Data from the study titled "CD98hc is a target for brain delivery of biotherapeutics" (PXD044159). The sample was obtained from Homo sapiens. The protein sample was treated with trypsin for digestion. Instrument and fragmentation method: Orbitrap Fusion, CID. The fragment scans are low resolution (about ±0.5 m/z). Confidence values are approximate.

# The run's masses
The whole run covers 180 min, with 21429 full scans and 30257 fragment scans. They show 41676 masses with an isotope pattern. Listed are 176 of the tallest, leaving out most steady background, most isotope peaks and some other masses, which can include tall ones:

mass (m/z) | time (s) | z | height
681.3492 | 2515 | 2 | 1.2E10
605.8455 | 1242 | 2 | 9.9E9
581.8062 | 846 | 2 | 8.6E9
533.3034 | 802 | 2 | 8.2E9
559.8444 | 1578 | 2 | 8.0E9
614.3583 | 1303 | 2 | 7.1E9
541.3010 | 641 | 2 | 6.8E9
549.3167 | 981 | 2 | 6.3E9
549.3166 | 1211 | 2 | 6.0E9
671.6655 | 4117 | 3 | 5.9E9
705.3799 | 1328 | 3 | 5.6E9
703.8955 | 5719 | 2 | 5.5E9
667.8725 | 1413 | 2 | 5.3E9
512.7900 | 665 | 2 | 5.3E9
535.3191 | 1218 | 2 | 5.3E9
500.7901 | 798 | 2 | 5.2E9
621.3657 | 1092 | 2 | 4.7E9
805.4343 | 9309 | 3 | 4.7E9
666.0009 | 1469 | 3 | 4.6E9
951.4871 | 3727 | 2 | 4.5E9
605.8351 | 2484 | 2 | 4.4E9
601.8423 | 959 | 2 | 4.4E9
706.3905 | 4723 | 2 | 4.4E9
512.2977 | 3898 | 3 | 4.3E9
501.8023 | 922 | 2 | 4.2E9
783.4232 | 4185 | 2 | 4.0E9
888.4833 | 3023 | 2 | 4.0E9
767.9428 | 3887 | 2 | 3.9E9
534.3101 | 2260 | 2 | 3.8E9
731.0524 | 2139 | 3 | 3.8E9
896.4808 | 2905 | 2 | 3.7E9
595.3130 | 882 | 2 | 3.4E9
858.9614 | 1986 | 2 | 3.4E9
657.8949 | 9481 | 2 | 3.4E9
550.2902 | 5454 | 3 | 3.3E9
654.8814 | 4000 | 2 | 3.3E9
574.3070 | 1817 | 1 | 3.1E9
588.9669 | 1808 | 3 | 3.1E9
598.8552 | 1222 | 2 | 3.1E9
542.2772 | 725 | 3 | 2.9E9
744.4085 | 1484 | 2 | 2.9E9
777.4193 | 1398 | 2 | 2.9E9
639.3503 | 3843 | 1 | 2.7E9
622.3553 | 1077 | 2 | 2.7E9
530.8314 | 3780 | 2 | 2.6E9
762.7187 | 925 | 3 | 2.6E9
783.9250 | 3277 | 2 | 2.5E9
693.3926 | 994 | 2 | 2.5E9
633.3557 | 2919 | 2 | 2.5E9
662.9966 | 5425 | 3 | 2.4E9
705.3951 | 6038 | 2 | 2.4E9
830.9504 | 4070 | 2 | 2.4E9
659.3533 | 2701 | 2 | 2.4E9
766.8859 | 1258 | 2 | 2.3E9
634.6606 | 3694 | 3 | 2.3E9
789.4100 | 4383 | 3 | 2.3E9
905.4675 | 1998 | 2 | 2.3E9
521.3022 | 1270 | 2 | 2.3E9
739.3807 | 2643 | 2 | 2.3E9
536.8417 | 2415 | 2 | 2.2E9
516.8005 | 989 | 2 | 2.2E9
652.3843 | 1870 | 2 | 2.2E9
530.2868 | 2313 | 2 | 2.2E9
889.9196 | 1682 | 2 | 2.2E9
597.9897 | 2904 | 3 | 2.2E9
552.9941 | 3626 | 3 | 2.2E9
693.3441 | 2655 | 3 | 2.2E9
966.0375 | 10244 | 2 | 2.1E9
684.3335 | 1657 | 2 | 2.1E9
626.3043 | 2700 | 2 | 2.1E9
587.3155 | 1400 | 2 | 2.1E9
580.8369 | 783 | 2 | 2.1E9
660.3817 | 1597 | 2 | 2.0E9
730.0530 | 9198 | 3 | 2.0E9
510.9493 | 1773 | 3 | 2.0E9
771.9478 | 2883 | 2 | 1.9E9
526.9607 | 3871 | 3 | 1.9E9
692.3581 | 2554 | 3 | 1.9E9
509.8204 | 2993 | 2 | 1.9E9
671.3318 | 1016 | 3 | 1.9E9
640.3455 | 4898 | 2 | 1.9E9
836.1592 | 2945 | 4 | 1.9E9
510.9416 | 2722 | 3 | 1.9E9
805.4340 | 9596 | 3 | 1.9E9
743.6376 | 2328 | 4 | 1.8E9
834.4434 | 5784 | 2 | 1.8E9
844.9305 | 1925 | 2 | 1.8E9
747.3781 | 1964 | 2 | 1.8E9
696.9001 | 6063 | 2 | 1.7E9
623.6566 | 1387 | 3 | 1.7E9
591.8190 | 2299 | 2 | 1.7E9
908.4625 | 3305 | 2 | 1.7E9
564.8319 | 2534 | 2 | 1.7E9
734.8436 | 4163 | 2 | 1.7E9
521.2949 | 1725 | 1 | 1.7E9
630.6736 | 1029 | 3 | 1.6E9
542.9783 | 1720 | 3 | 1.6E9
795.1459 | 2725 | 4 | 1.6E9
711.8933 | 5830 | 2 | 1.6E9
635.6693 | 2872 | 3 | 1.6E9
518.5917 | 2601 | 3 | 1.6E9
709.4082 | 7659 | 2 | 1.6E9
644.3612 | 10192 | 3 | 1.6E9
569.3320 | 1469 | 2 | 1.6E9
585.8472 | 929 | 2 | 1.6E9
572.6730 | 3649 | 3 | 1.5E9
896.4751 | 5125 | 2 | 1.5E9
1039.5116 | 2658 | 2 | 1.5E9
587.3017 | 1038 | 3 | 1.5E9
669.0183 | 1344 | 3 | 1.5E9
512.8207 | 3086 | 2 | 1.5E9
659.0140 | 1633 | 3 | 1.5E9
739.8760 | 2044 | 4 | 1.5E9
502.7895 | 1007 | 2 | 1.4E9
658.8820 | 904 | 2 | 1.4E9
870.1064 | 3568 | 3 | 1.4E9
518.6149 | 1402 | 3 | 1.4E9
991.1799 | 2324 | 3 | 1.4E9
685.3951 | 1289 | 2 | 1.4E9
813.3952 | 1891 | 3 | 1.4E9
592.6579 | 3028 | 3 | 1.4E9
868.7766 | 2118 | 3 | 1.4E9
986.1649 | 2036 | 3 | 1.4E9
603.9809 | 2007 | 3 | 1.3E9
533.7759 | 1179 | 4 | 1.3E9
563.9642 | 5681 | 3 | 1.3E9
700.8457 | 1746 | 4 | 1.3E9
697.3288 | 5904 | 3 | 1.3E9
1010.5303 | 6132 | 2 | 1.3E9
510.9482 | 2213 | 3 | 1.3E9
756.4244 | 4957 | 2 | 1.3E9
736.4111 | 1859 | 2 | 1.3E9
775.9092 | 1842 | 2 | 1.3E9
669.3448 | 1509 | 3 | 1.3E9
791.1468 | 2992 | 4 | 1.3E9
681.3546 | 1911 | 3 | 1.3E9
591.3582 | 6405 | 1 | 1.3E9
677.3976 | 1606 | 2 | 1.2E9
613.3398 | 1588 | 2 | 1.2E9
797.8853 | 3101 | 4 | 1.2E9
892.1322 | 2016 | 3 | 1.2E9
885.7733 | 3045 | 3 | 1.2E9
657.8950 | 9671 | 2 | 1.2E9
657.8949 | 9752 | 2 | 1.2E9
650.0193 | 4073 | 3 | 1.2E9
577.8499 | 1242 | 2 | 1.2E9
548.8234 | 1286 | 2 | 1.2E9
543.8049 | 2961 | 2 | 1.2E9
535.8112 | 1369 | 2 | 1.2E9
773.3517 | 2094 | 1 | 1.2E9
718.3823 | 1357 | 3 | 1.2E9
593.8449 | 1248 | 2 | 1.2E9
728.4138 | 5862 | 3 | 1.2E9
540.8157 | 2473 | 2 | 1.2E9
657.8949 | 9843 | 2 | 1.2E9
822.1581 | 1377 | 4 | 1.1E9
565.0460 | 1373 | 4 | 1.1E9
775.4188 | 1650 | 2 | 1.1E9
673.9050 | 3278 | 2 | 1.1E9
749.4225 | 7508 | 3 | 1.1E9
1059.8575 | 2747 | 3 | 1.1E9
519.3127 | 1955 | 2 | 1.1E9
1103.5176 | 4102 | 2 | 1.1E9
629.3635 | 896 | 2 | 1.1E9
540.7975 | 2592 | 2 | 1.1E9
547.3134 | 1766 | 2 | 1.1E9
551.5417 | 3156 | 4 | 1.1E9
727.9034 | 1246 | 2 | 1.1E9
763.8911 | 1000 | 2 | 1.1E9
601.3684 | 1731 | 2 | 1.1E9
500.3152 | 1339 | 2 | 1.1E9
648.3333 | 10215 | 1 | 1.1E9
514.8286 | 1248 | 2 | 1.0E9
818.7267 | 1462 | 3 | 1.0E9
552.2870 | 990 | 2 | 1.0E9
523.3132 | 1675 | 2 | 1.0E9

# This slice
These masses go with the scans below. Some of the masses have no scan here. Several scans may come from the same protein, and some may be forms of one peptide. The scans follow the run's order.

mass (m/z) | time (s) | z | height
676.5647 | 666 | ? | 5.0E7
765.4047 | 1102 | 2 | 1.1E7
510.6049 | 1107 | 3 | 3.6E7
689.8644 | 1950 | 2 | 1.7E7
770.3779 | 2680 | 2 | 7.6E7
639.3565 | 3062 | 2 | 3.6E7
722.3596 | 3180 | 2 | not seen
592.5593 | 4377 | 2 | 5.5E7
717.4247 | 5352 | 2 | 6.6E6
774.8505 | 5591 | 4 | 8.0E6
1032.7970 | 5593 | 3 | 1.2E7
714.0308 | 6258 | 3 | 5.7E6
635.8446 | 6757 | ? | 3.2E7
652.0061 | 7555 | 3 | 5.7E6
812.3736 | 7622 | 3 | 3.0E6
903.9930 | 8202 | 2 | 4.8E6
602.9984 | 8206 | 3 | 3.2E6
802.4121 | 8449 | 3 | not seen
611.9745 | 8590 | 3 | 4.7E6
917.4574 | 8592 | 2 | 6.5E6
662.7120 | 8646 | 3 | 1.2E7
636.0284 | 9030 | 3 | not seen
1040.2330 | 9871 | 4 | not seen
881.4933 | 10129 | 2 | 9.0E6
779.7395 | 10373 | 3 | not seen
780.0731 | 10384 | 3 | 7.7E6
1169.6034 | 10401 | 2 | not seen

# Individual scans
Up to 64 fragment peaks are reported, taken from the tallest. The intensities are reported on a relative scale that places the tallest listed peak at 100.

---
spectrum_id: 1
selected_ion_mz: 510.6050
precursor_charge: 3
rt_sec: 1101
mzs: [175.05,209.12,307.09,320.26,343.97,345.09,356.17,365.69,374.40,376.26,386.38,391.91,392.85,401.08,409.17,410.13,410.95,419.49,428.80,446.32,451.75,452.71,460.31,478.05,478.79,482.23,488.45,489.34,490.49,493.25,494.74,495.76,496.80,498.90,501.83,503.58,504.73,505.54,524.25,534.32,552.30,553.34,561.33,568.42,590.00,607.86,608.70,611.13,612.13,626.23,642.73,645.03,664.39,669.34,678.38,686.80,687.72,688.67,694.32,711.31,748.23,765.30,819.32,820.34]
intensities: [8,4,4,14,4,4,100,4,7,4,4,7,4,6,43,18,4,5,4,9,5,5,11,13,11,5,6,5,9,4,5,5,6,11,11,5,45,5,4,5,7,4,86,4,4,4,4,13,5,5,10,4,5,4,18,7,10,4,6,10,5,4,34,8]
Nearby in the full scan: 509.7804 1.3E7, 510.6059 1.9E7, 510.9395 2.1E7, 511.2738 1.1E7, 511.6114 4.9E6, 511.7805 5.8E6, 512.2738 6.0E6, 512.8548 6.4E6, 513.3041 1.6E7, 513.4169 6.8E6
Sequence: (tmt)-RLPDAHSDYAR, probability 99%
Peak labels: 175.05 [y1], 356.17 [b4++], 409.17 [y3], 460.31 [b6++], 482.23 [b2-NH3], 504.73 [precursor-H2O+++], 524.25 [y4], 561.33 [b8++], 568.42 [a3], 611.13 [y5], 612.13 [y5 iso1], 642.73 [b9++], 678.38 [b10++], 694.32 [b4-NH3], 711.31 [b4], 748.23 [y6], 819.32 [y7], 820.34 [y7 iso1]

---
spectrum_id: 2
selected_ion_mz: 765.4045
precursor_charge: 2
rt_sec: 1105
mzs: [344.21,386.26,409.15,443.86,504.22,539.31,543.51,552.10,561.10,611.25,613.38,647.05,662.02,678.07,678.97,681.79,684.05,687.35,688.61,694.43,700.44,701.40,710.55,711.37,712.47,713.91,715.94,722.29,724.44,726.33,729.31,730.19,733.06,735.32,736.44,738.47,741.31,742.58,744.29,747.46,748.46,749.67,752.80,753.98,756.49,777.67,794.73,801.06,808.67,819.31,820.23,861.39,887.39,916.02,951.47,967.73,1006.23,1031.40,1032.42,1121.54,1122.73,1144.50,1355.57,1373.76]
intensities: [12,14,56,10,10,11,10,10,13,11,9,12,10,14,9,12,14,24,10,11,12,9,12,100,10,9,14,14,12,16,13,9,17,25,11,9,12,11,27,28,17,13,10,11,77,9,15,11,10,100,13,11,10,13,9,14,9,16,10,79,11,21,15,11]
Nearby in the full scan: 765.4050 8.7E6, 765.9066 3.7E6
Same neutral mass as scan 1, at another charge and at about the same time. Shared peaks include scan 1's b4, y3, y5 and y7.
Sequence: (tmt)-RLPDAHSDYAR, probability 99%
Peak labels: 386.26 [b1], 409.15 [y3], 611.25 [y5], 694.43 [b4-NH3], 711.37 [b4], 712.47 [b4 iso1], 756.49 [precursor-H2O++], 819.31 [y7], 820.23 [y7 iso1], 1031.40 [y9], 1032.42 [y9 iso1], 1121.54 [b8], 1122.73 [b8 iso1], 1144.50 [y10], 1355.57 [b10]

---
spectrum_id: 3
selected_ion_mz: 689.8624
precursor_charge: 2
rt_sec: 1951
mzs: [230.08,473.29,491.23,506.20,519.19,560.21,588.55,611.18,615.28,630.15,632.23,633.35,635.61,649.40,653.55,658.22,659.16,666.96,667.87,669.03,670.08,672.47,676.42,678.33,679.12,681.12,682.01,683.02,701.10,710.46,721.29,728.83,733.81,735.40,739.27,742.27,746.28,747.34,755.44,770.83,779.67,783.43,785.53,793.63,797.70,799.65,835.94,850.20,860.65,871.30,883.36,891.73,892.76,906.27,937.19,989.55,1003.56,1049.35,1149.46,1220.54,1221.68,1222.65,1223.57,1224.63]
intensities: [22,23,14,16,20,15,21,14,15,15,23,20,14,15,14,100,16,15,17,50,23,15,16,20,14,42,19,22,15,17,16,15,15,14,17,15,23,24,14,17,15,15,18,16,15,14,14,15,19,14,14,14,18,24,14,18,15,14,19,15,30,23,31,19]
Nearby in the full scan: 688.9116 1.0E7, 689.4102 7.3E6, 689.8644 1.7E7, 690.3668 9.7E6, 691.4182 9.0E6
Sequence: (tmt)-C(cam)ELNC(cam)PK(tmt), probability 99%
Peak labels: 473.29 [y2], 491.23 [a2], 519.19 [b2], 615.28 [y3-H2O or b3-NH3], 632.23 [b3], 633.35 [y3], 681.12 [precursor-H2O++], 746.28 [b4], 747.34 [y4], 906.27 [b5], 989.55 [y6]

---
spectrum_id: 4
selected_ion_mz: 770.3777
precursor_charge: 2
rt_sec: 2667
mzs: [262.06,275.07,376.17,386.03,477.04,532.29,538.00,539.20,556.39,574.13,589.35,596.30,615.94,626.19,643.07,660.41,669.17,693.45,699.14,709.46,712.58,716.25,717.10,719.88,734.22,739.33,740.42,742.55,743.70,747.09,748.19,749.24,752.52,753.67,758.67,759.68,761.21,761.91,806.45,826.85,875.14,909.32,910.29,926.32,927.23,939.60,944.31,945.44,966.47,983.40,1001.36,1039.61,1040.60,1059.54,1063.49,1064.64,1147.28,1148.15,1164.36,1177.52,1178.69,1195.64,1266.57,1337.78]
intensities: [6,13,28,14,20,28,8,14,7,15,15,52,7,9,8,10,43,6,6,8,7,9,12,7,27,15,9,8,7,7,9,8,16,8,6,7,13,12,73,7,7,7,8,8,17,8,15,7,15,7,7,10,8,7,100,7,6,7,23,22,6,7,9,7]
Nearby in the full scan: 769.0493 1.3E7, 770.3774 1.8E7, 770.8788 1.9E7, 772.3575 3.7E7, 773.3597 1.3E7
Sequence: TTC(cam)NPC(cam)PLGYK(tmt), probability 99%
Peak labels: 376.17 [y1], 477.04 [b4], 532.29 [y7++], 539.20 [y2], 574.13 [b5], 589.35 [y8++], 596.30 [y3], 669.17 [y9++], 709.46 [y4], 716.25 [b6-H2O], 717.10 [b6-NH3], 719.88 [y10++], 734.22 [b6], 761.21 [precursor-H2O++], 806.45 [y5], 926.32 [b8-H2O], 927.23 [b8-NH3], 944.31 [b8], 945.44 [b8 iso1], 966.47 [y6], 983.40 [b9-H2O], 1001.36 [b9], 1063.49 [y7], 1064.64 [y7 iso1], 1147.28 [b10-NH3], 1164.36 [b10], 1177.52 [y8], 1178.69 [y8 iso1]

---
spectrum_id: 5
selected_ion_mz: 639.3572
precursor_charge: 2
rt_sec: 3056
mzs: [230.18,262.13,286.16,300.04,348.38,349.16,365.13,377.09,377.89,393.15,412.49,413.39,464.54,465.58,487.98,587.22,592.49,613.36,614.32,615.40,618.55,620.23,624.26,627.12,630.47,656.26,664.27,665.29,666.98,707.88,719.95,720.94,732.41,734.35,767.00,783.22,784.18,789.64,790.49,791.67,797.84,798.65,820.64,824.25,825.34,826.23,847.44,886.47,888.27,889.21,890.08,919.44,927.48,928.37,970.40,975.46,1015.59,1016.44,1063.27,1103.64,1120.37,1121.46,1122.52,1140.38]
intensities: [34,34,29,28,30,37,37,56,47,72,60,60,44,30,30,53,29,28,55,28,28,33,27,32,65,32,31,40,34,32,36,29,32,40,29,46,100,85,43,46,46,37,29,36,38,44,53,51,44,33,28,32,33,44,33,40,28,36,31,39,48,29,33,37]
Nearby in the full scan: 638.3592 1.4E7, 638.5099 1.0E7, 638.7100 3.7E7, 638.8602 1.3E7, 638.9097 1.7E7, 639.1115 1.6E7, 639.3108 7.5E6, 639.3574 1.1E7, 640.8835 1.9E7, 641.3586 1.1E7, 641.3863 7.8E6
Sequence: (tmt)-EEVFIQQR, probability 90%
Peak labels: 286.16 [y2-NH3], 487.98 [b2], 587.22 [b3], 630.47 [precursor-H2O++], 734.35 [b4], 847.44 [b5], 919.44 [y7], 975.46 [b6], 1103.64 [b7]

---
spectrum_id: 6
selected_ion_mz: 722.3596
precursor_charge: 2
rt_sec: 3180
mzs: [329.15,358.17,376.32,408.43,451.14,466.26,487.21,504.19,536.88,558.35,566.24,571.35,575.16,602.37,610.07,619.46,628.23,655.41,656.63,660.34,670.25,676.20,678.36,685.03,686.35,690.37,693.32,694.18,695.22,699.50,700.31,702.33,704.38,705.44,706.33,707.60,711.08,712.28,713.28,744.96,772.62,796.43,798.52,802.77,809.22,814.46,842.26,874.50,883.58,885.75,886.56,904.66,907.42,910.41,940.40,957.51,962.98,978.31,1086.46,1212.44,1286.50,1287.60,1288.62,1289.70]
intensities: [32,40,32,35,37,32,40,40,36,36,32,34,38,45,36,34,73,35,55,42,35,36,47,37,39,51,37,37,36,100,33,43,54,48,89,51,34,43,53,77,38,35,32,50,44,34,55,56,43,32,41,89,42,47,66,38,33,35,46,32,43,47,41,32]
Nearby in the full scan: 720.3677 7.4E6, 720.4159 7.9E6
Sequence: (tmt)-QEAYWAQYR, probability 90%
Peak labels: 358.17 [b1], 466.26 [y3], 487.21 [b2], 558.35 [b3], 713.28 [precursor-H2O++], 886.56 [y6], 907.42 [b5], 957.51 [y7], 1086.46 [y8]

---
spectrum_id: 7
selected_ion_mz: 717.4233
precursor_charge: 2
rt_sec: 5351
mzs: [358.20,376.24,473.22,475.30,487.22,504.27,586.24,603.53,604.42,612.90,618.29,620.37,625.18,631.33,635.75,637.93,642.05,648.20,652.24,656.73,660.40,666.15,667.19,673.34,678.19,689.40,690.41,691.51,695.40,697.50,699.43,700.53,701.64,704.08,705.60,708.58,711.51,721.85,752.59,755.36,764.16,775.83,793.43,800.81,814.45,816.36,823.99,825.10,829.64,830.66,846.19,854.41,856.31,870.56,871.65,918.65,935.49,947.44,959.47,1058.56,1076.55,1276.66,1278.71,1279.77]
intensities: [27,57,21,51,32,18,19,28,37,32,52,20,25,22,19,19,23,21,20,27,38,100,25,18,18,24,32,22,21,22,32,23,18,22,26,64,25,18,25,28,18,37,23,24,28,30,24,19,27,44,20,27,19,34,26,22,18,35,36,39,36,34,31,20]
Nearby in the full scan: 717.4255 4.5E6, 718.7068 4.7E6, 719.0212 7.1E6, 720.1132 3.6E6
Sequence: (tmt)-QEMVIEVK(tmt), probability 99%
Peak labels: 358.20 [b1], 376.24 [y1], 475.30 [y2], 487.22 [b2], 604.42 [y3], 618.29 [b3], 708.58 [precursor-H2O++], 816.36 [y5], 947.44 [y6], 959.47 [b6], 1058.56 [b7], 1076.55 [y7]

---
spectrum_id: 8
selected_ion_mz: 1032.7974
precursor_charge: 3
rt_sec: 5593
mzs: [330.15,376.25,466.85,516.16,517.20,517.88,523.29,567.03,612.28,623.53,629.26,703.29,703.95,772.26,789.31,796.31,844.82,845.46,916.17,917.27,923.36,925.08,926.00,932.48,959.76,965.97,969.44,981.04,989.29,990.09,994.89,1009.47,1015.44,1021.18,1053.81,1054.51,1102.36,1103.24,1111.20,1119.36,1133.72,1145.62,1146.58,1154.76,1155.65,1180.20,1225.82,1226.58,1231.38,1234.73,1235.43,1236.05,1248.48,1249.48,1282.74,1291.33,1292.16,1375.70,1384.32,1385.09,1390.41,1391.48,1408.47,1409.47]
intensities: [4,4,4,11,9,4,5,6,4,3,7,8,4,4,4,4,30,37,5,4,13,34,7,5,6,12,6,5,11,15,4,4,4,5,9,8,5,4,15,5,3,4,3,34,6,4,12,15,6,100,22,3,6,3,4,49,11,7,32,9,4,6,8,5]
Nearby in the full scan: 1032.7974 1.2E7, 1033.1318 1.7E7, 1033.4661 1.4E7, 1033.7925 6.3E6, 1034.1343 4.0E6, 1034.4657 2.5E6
Sequence: NSQWIC(cam)SNEEC(cam)PGEC(cam)LVTGQSHFK(tmt), probability 99%
Peak labels: 330.15 [b3], 376.25 [y1], 466.85 [y6++], 516.16 [b4], 523.29 [y2], 612.28 [b5-NH3], 629.26 [b5], 772.26 [b6-NH3], 789.31 [b6], 796.31 [y12++], 844.82 [y13++], 923.36 [y21+++], 925.08 [y14++], 932.48 [y6], 965.97 [y22+++], 1015.44 [y7-H2O], 1053.81 [y16++], 1111.20 [y17++], 1119.36 [b9], 1154.76 [y18++], 1225.82 [y19-H2O++ or y19-NH3++], 1231.38 [b10-NH3], 1234.73 [y19++], 1248.48 [b10], 1249.48 [b10 iso1], 1291.33 [y20++], 1384.32 [y21++], 1390.41 [b11-H2O], 1391.48 [b11-NH3], 1408.47 [b11], 1409.47 [b11 iso1]

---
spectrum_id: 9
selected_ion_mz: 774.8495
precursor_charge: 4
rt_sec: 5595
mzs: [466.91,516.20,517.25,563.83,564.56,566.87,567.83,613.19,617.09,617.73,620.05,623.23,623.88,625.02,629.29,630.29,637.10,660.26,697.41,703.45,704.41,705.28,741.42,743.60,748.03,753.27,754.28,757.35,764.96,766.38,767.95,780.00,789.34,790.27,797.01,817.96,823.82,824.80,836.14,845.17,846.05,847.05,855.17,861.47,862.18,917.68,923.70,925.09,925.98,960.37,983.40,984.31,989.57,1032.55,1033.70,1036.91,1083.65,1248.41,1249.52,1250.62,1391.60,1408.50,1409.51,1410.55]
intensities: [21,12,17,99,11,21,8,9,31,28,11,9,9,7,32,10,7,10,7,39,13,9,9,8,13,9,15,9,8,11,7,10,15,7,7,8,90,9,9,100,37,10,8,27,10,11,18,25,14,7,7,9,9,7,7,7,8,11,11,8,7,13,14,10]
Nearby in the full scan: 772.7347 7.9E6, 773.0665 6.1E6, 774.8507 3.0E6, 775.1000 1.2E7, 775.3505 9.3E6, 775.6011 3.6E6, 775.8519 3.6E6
Same neutral mass as scan 8, in a different charge state and at about the same time. Shared peaks include that scan's b4, b5, b6, b10, b11, y6++, y13++ and y14++.
Sequence: NSQWIC(cam)SNEEC(cam)PGEC(cam)LVTGQSHFK(tmt), probability 99%
Peak labels: 466.91 [y6++], 516.20 [b4], 517.25 [y7++], 563.83 [y13+++], 566.87 [y8++], 617.09 [y14+++], 629.29 [b5], 630.29 [b5 iso1], 660.26 [y3 or y15+++], 703.45 [y10++ or y16+++], 753.27 [b12++], 767.95 [y11++], 789.34 [b6], 790.27 [b6 iso1], 823.82 [y19+++], 845.17 [y13++], 925.09 [y14++], 989.57 [y15++], 1032.55 [b17++], 1248.41 [b10], 1391.60 [b11-NH3], 1408.50 [b11], 1409.51 [b11 iso1]

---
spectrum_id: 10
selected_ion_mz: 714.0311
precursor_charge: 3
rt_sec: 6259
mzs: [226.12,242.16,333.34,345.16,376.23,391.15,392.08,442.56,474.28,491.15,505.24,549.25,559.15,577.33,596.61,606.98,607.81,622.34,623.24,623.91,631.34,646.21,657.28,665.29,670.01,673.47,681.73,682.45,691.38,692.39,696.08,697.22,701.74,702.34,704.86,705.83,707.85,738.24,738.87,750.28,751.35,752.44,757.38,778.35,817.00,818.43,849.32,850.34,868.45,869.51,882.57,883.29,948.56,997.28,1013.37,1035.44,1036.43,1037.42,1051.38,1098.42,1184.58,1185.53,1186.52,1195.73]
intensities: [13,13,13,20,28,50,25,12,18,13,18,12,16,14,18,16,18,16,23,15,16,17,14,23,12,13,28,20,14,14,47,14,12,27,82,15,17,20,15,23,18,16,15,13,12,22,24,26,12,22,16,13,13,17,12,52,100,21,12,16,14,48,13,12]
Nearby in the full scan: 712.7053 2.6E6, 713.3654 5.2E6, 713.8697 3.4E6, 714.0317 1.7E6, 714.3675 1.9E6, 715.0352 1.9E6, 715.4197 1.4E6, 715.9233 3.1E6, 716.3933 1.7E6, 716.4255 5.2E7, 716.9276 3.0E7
Sequence: C(cam)HPLVDPEPFVALC(cam)EK(tmt), probability 99%
Peak labels: 333.34 [y3++], 376.23 [y1], 505.24 [y2], 596.61 [b10++ or y8++], 646.21 [b11++], 665.29 [y3], 681.73 [b12++], 738.24 [b13++], 778.35 [y4], 817.00 [y12++], 818.43 [b14++], 849.32 [y5], 948.56 [y6]

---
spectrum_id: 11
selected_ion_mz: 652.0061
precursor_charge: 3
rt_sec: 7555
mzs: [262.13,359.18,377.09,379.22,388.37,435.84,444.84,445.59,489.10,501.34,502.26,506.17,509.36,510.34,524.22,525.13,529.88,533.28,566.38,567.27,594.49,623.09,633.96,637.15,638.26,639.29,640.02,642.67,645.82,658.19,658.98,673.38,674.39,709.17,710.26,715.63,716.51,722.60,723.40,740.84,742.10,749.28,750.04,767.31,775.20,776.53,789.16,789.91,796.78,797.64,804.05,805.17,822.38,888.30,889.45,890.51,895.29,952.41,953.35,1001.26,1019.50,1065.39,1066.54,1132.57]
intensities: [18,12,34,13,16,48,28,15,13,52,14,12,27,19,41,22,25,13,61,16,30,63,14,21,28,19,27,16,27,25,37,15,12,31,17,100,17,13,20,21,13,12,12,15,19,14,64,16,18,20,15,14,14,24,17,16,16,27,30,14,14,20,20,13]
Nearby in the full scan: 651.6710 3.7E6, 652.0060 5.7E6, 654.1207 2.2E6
Sequence: (tmt)-SATANTILGEEIFDSR at M+1, probability 80%; else anything else, probability 20%
Peak labels: 262.13 [y2], 359.18 [y3-H2O], 377.09 [y3], 489.10 [b3], 501.34 [b8++], 506.17 [y4-H2O], 524.22 [y4], 529.88 [b9++], 533.28 [y9++], 594.49 [b10++], 637.15 [y5], 645.82 [precursor-H2O+++], 658.98 [b11++], 715.63 [b12++], 749.28 [y6-NH3], 775.20 [b6], 789.16 [b13++], 888.30 [b7], 889.45 [b7 iso1], 895.29 [y7], 952.41 [y8], 1065.39 [y9]

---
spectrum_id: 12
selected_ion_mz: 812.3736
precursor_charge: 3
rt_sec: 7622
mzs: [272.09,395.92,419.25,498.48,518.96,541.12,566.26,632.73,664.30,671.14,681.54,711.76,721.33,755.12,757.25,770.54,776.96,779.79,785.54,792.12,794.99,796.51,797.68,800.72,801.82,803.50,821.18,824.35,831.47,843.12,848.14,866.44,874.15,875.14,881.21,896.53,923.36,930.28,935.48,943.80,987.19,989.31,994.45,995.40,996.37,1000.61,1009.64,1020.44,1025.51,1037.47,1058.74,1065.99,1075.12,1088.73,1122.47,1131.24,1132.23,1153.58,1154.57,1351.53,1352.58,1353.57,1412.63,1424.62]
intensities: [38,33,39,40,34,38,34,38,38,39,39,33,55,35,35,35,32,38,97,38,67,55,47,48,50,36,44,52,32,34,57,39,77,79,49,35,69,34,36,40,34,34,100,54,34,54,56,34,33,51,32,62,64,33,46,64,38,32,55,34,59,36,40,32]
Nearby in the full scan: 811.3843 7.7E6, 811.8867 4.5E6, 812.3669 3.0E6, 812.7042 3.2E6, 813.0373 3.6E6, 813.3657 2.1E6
Sequence: (tmt)-TYGLC(cam)GIC(cam)DENGANDFMLR, probability 99%
Peak labels: 419.25 [y3], 566.26 [y4], 664.30 [b4], 721.33 [y12++], 757.25 [b11++], 785.54 [b12++], 821.18 [b13++], 824.35 [b5], 866.44 [y7], 923.36 [y8], 935.48 [b15++], 994.45 [b7], 995.40 [b7 iso1], 1037.47 [y9], 1131.24 [b18++], 1154.57 [b8]

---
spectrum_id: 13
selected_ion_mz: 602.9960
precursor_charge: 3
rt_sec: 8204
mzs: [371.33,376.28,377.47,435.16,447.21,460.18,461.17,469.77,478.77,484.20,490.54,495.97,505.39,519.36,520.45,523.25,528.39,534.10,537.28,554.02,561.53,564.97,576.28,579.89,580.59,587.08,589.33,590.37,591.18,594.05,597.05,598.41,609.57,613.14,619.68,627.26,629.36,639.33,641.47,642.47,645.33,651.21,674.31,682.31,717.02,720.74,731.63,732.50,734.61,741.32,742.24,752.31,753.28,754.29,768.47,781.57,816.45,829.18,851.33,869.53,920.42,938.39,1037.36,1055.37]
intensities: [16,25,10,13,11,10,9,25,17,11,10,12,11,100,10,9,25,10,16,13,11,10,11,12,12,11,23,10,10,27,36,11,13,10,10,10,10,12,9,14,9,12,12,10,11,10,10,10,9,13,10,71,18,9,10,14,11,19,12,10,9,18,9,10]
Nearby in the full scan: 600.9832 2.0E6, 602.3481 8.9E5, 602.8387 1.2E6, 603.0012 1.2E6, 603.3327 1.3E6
Sequence: (tmt)-LEIGVQSVYEDVAR, probability 99%
Peak labels: 460.18 [y4], 469.77 [y8++ or b7-H2O++], 478.77 [b7++], 519.36 [b8-H2O++], 528.39 [b8++], 589.33 [y5], 590.37 [y5 iso1], 597.05 [precursor-H2O+++], 642.47 [b4], 674.31 [b10++], 741.32 [b5], 752.31 [y6], 753.28 [y6 iso1], 781.57 [b12++], 851.33 [y7], 869.53 [b6], 938.39 [y8]

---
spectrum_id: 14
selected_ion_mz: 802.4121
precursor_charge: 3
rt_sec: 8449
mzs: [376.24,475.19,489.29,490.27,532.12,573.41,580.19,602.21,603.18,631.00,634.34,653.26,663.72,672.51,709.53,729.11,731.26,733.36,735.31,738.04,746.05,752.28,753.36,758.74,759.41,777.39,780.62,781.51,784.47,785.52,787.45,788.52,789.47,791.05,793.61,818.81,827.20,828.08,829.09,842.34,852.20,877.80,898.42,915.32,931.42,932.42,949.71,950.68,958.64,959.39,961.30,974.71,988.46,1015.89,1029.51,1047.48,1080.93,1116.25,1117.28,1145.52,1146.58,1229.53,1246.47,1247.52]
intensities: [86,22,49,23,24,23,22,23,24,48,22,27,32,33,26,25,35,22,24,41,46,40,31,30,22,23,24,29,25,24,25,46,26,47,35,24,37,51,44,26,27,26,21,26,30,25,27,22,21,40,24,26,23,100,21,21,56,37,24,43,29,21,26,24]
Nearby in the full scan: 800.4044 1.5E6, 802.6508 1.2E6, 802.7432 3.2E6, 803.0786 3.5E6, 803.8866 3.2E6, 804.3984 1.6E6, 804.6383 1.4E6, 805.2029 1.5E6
Sequence: EQAPNLVYMVTGNPASDEIK(tmt), probability 90%
Peak labels: 376.24 [y1], 489.29 [y2], 573.41 [b10++], 631.00 [y10++], 653.26 [b6], 709.53 [b13++], 733.36 [y4], 735.31 [b7-NH3], 746.05 [y12++], 752.28 [b7], 784.47 [b15-H2O++], 793.61 [b15++], 827.20 [y13++], 898.42 [b8-NH3], 915.32 [b8], 959.39 [b18++], 988.46 [y7], 1015.89 [b19++], 1029.51 [b9-NH3], 1145.52 [b10], 1146.58 [b10 iso1], 1246.47 [b11], 1247.52 [b11 iso1]

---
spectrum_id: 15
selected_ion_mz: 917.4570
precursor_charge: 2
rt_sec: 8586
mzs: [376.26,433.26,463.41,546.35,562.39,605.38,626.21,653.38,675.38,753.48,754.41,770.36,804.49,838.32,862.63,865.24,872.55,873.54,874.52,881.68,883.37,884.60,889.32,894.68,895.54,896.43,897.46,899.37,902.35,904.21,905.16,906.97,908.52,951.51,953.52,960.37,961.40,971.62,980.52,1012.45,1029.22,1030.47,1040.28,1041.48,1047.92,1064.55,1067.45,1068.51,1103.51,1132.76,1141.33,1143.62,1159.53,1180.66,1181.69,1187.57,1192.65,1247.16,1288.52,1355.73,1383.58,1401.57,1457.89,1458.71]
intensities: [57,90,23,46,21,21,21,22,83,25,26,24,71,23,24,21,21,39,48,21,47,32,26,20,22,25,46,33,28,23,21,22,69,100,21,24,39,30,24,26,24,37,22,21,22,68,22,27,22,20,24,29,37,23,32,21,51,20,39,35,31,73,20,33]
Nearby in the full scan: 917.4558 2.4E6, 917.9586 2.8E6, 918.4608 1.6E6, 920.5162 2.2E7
Sequence: FTDDYQLFEELGK(tmt), probability 99%
Peak labels: 376.26 [y1], 433.26 [y2], 546.35 [y3], 675.38 [y4], 770.36 [b6], 804.49 [y5], 883.37 [b7], 908.52 [precursor-H2O++], 951.51 [y6], 1012.45 [b8-H2O], 1030.47 [b8], 1064.55 [y7], 1159.53 [b9], 1192.65 [y8], 1288.52 [b10], 1355.73 [y9], 1383.58 [b11-H2O], 1401.57 [b11], 1458.71 [b12]

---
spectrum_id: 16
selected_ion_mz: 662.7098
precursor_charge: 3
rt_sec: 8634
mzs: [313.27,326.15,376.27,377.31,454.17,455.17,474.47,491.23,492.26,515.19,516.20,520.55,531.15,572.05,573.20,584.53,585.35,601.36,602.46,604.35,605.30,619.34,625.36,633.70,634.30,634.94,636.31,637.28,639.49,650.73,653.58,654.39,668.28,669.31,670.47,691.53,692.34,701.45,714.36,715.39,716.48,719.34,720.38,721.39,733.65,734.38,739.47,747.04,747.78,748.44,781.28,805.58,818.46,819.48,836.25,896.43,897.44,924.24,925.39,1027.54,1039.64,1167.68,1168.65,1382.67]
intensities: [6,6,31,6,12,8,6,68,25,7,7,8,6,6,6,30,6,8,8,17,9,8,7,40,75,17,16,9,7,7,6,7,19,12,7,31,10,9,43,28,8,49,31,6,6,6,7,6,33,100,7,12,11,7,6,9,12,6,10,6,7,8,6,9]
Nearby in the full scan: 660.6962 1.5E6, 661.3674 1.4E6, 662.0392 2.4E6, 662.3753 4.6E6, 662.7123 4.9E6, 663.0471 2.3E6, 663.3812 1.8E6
Sequence: (tmt)-IEEIPLDQVDIDK(tmt) at M+1, probability 90%
Peak labels: 376.27 [y1], 377.31 [y1 iso1], 491.23 [y2], 492.26 [y2 iso1], 520.55 [b7++], 531.15 [y7++], 584.53 [b8++], 601.36 [b3], 604.35 [y3], 605.30 [y3 iso1], 634.30 [b9++], 636.31 [y9++], 691.53 [b10++], 701.45 [y4-H2O], 714.36 [b4], 719.34 [y4], 747.78 [b11++], 805.58 [b12++], 818.46 [y5], 819.48 [y5 iso1], 1039.64 [b7], 1167.68 [b8], 1168.65 [b8 iso1]

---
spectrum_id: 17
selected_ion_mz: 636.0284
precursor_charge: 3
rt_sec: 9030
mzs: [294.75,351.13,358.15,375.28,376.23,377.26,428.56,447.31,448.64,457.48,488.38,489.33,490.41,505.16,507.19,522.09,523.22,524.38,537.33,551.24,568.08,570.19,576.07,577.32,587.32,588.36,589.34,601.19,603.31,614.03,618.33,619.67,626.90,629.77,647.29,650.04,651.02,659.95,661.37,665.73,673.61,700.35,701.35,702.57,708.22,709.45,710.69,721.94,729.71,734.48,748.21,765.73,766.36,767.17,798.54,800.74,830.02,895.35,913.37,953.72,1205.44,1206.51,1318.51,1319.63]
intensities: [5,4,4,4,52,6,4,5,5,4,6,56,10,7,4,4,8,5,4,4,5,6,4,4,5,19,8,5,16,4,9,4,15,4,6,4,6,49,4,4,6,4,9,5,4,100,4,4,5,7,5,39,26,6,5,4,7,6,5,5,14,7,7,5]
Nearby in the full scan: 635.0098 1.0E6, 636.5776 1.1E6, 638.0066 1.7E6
Sequence: YEILQSVDDAAIVIK(tmt), probability 99%
Peak labels: 376.23 [y1], 377.26 [y1 iso1], 489.33 [y2], 490.41 [y2 iso1], 523.22 [b9-H2O++], 537.33 [y8++], 588.36 [y3], 589.34 [y3 iso1], 603.31 [b11++], 647.29 [b5], 659.95 [b12++], 700.35 [b13-H2O++], 701.35 [y4], 709.45 [b13++], 765.73 [b14++], 1205.44 [b11], 1206.51 [b11 iso1], 1318.51 [b12], 1319.63 [b12 iso1]

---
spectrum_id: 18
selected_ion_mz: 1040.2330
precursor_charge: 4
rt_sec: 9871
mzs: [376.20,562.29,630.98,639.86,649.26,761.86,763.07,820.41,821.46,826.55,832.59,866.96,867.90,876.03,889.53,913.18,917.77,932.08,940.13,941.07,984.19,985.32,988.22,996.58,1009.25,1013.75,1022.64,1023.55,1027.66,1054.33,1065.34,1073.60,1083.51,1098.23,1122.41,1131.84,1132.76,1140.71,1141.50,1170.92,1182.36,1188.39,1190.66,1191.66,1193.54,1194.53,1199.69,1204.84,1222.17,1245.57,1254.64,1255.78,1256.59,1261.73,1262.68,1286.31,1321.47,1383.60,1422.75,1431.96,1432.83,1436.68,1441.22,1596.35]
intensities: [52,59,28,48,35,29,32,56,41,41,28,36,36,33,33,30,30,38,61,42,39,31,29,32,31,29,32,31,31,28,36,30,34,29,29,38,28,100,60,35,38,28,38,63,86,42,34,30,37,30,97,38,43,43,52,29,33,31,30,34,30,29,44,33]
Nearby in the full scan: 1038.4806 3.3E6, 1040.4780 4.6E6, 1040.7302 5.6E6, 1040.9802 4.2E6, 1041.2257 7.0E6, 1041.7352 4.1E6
Sequence: VC(cam)GLC(cam)GNFDGIQNNDLTSSNLQVEEDPVDFGNSWK(tmt), probability 90%
Peak labels: 376.20 [y1], 562.29 [y2], 649.26 [y3], 761.86 [y11++], 820.41 [y5], 826.55 [y12++], 940.13 [b17++ or y14++], 1140.71 [y18++ or b21++], 1193.54 [b11], 1194.53 [b11 iso1], 1204.84 [b22++], 1321.47 [b12], 1383.60 [b25++], 1596.35 [b29++]

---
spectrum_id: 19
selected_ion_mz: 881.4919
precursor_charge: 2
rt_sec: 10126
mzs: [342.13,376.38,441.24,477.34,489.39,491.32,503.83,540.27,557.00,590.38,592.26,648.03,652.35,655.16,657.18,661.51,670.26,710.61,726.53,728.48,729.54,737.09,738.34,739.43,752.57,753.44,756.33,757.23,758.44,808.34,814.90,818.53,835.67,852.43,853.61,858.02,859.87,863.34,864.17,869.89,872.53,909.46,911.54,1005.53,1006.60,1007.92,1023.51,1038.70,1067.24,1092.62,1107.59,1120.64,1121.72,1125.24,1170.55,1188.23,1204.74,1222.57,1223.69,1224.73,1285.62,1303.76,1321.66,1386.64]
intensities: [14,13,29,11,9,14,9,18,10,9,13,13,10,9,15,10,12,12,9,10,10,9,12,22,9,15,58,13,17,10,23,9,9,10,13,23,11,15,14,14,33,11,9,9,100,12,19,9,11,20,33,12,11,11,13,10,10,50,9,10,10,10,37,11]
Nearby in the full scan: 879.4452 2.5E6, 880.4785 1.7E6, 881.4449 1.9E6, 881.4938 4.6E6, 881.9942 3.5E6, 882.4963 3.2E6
Sequence: DLLVVDTPGLFDTK(tmt), probability 99%
Peak labels: 342.13 [b3], 441.24 [b4], 477.34 [y2], 503.83 [y7++], 540.27 [b5], 592.26 [y3], 661.51 [y10++], 738.34 [b7-H2O], 739.43 [y4], 756.33 [b7], 757.23 [b7 iso1], 852.43 [y5], 872.53 [precursor-H2O++], 909.46 [y6], 1005.53 [b10-H2O], 1006.60 [y7], 1023.51 [b10], 1107.59 [y8], 1170.55 [b11], 1222.57 [y9], 1223.69 [y9 iso1], 1285.62 [b12], 1321.66 [y10], 1386.64 [b13]

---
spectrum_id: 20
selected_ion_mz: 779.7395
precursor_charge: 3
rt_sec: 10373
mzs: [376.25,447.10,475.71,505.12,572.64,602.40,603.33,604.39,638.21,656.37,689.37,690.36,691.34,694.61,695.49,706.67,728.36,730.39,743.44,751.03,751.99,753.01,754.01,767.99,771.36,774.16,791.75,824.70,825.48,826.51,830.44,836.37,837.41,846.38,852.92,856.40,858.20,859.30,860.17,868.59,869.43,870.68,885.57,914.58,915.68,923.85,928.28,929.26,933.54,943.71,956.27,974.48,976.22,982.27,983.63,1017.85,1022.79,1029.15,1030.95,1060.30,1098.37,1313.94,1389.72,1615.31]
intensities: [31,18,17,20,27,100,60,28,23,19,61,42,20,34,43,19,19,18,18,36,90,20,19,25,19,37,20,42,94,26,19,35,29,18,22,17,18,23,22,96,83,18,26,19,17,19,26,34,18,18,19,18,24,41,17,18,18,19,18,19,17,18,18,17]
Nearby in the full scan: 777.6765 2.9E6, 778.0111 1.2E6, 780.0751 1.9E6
Sequence: (tmt)-EQLQDMGLEDLFSPEK(tmt), probability 99%
Peak labels: 376.25 [y1], 505.12 [y2], 602.40 [y3], 689.37 [y4], 694.61 [b10++], 728.36 [b4], 774.16 [precursor-H2O+++], 824.70 [b12++], 836.37 [y5], 868.59 [b13++], 974.48 [b6]

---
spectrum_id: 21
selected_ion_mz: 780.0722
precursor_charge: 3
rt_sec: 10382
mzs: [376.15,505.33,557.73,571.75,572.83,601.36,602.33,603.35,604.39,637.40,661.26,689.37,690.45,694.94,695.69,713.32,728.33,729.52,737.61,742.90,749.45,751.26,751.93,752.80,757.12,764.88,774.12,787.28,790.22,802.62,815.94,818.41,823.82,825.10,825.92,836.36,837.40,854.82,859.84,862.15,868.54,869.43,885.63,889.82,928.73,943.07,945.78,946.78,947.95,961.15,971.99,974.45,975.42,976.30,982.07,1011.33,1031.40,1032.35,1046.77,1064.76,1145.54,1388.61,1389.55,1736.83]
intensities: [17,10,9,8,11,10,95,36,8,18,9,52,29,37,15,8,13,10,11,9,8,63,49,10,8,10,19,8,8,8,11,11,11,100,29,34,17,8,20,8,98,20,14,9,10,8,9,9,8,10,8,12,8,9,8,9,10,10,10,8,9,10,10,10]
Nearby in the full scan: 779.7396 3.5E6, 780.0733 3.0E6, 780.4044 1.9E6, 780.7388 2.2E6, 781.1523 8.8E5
Sequence: (tmt)-EQLQDMGLEDLFSPEK(tmt) at M+1, probability 90%
Peak labels: 376.15 [y1], 505.33 [y2], 572.83 [b8++], 602.33 [y3], 603.35 [y3 iso1], 637.40 [b9++], 689.37 [y4], 690.45 [y4 iso1], 694.94 [b10++], 728.33 [b4], 751.26 [b11++], 815.94 [b12-H2O++], 818.41 [y5-H2O], 825.10 [b12++], 836.36 [y5], 837.40 [y5 iso1], 868.54 [b13++], 974.45 [b6], 975.42 [b6 iso1], 1031.40 [b7], 1388.61 [b10], 1389.55 [b10 iso1]

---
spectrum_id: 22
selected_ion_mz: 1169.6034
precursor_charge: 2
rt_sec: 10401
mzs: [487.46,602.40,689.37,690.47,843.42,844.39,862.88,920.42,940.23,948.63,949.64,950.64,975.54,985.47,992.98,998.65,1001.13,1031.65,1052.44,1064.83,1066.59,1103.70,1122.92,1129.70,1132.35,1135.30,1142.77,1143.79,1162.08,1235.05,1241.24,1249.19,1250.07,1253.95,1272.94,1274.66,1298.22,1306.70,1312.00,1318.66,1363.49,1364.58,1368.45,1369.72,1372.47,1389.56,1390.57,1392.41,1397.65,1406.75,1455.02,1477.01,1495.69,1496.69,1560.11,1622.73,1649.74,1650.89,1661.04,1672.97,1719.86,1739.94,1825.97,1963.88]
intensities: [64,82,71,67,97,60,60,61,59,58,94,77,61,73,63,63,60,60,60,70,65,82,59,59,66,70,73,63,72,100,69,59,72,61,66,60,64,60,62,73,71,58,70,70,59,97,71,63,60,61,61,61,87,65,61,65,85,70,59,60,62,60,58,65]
Sequence: (tmt)-EQLQ(deam)DMGLEDLFSPEK(tmt), probability 25%; else (tmt)-EQ(deam)LQDMGLEDLFSPEK(tmt), probability 5%; else anything else, probability 70%
The peaks do not settle the modification site.
Peak labels for the leading candidate: 602.40 [y3], 689.37 [y4], 949.64 [y6], 975.54 [b6], 1274.66 [b9], 1306.70 [y9], 1363.49 [y10], 1364.58 [y10 iso1], 1389.56 [b10], 1390.57 [b10 iso1], 1649.74 [b12], 1650.89 [b12 iso1]

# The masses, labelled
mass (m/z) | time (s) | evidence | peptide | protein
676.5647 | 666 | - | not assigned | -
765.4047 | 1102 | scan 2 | (tmt)-RLPDAHSDYAR | RBM14
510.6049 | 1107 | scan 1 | (tmt)-RLPDAHSDYAR | RBM14
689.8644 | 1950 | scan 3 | (tmt)-C(cam)ELNC(cam)PK(tmt) | VWF
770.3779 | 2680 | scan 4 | TTC(cam)NPC(cam)PLGYK(tmt) | VWF
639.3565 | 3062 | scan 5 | (tmt)-EEVFIQQR | VWF
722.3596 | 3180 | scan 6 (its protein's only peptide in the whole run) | (tmt)-QEAYWAQYR | CALHM2 (rests on one peptide)
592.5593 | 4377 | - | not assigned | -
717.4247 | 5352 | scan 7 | (tmt)-QEMVIEVK(tmt) | ARHGEF17
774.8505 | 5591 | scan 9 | NSQWIC(cam)SNEEC(cam)PGEC(cam)LVTGQSHFK(tmt) | VWF
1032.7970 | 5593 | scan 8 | NSQWIC(cam)SNEEC(cam)PGEC(cam)LVTGQSHFK(tmt) | VWF
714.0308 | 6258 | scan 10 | C(cam)HPLVDPEPFVALC(cam)EK(tmt) | VWF
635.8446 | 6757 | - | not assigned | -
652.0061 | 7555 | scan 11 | (tmt)-SATANTILGEEIFDSR at M+1 (uncertain) | GIMAP7, if the peptide is right
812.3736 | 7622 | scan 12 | (tmt)-TYGLC(cam)GIC(cam)DENGANDFMLR | VWF
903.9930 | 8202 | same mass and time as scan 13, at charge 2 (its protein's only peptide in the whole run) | (tmt)-LEIGVQSVYEDVAR | ELP3 (rests on one peptide)
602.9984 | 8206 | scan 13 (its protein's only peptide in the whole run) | (tmt)-LEIGVQSVYEDVAR | ELP3 (rests on one peptide)
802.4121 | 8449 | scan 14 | EQAPNLVYMVTGNPASDEIK(tmt) | VWF
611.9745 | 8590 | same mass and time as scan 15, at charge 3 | FTDDYQLFEELGK(tmt) | CAMK2G
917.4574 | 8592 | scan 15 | FTDDYQLFEELGK(tmt) | CAMK2G
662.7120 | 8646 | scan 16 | (tmt)-IEEIPLDQVDIDK(tmt) at M+1 | USP7
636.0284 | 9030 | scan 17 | YEILQSVDDAAIVIK(tmt) | ILF3
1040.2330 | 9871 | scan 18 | VC(cam)GLC(cam)GNFDGIQNNDLTSSNLQVEEDPVDFGNSWK(tmt) | VWF
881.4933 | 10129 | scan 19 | DLLVVDTPGLFDTK(tmt) | GIMAP7
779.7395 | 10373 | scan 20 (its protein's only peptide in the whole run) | (tmt)-EQLQDMGLEDLFSPEK(tmt) | SERPINC1 of Bos taurus, a contaminant (rests on one peptide)
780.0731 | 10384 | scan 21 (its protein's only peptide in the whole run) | (tmt)-EQLQDMGLEDLFSPEK(tmt) at M+1 | SERPINC1 of Bos taurus, a contaminant (rests on one peptide)
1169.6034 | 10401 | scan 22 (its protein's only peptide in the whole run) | (tmt)-EQLQ(deam)DMGLEDLFSPEK(tmt) (only a guess) | SERPINC1 of Bos taurus, a contaminant, if the peptide is right (rests on one peptide)

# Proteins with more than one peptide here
- Scans 3, 4, 5, 8, 9, 10, 12, 14 and 18: 8 peptides of von Willebrand factor (VWF, P04275). These scans cover residues 237-252, 374-397, 648-654, 992-1026, 1598-1617, 2081-2099, 2538-2545 and 2622-2632 of its 2813 residues.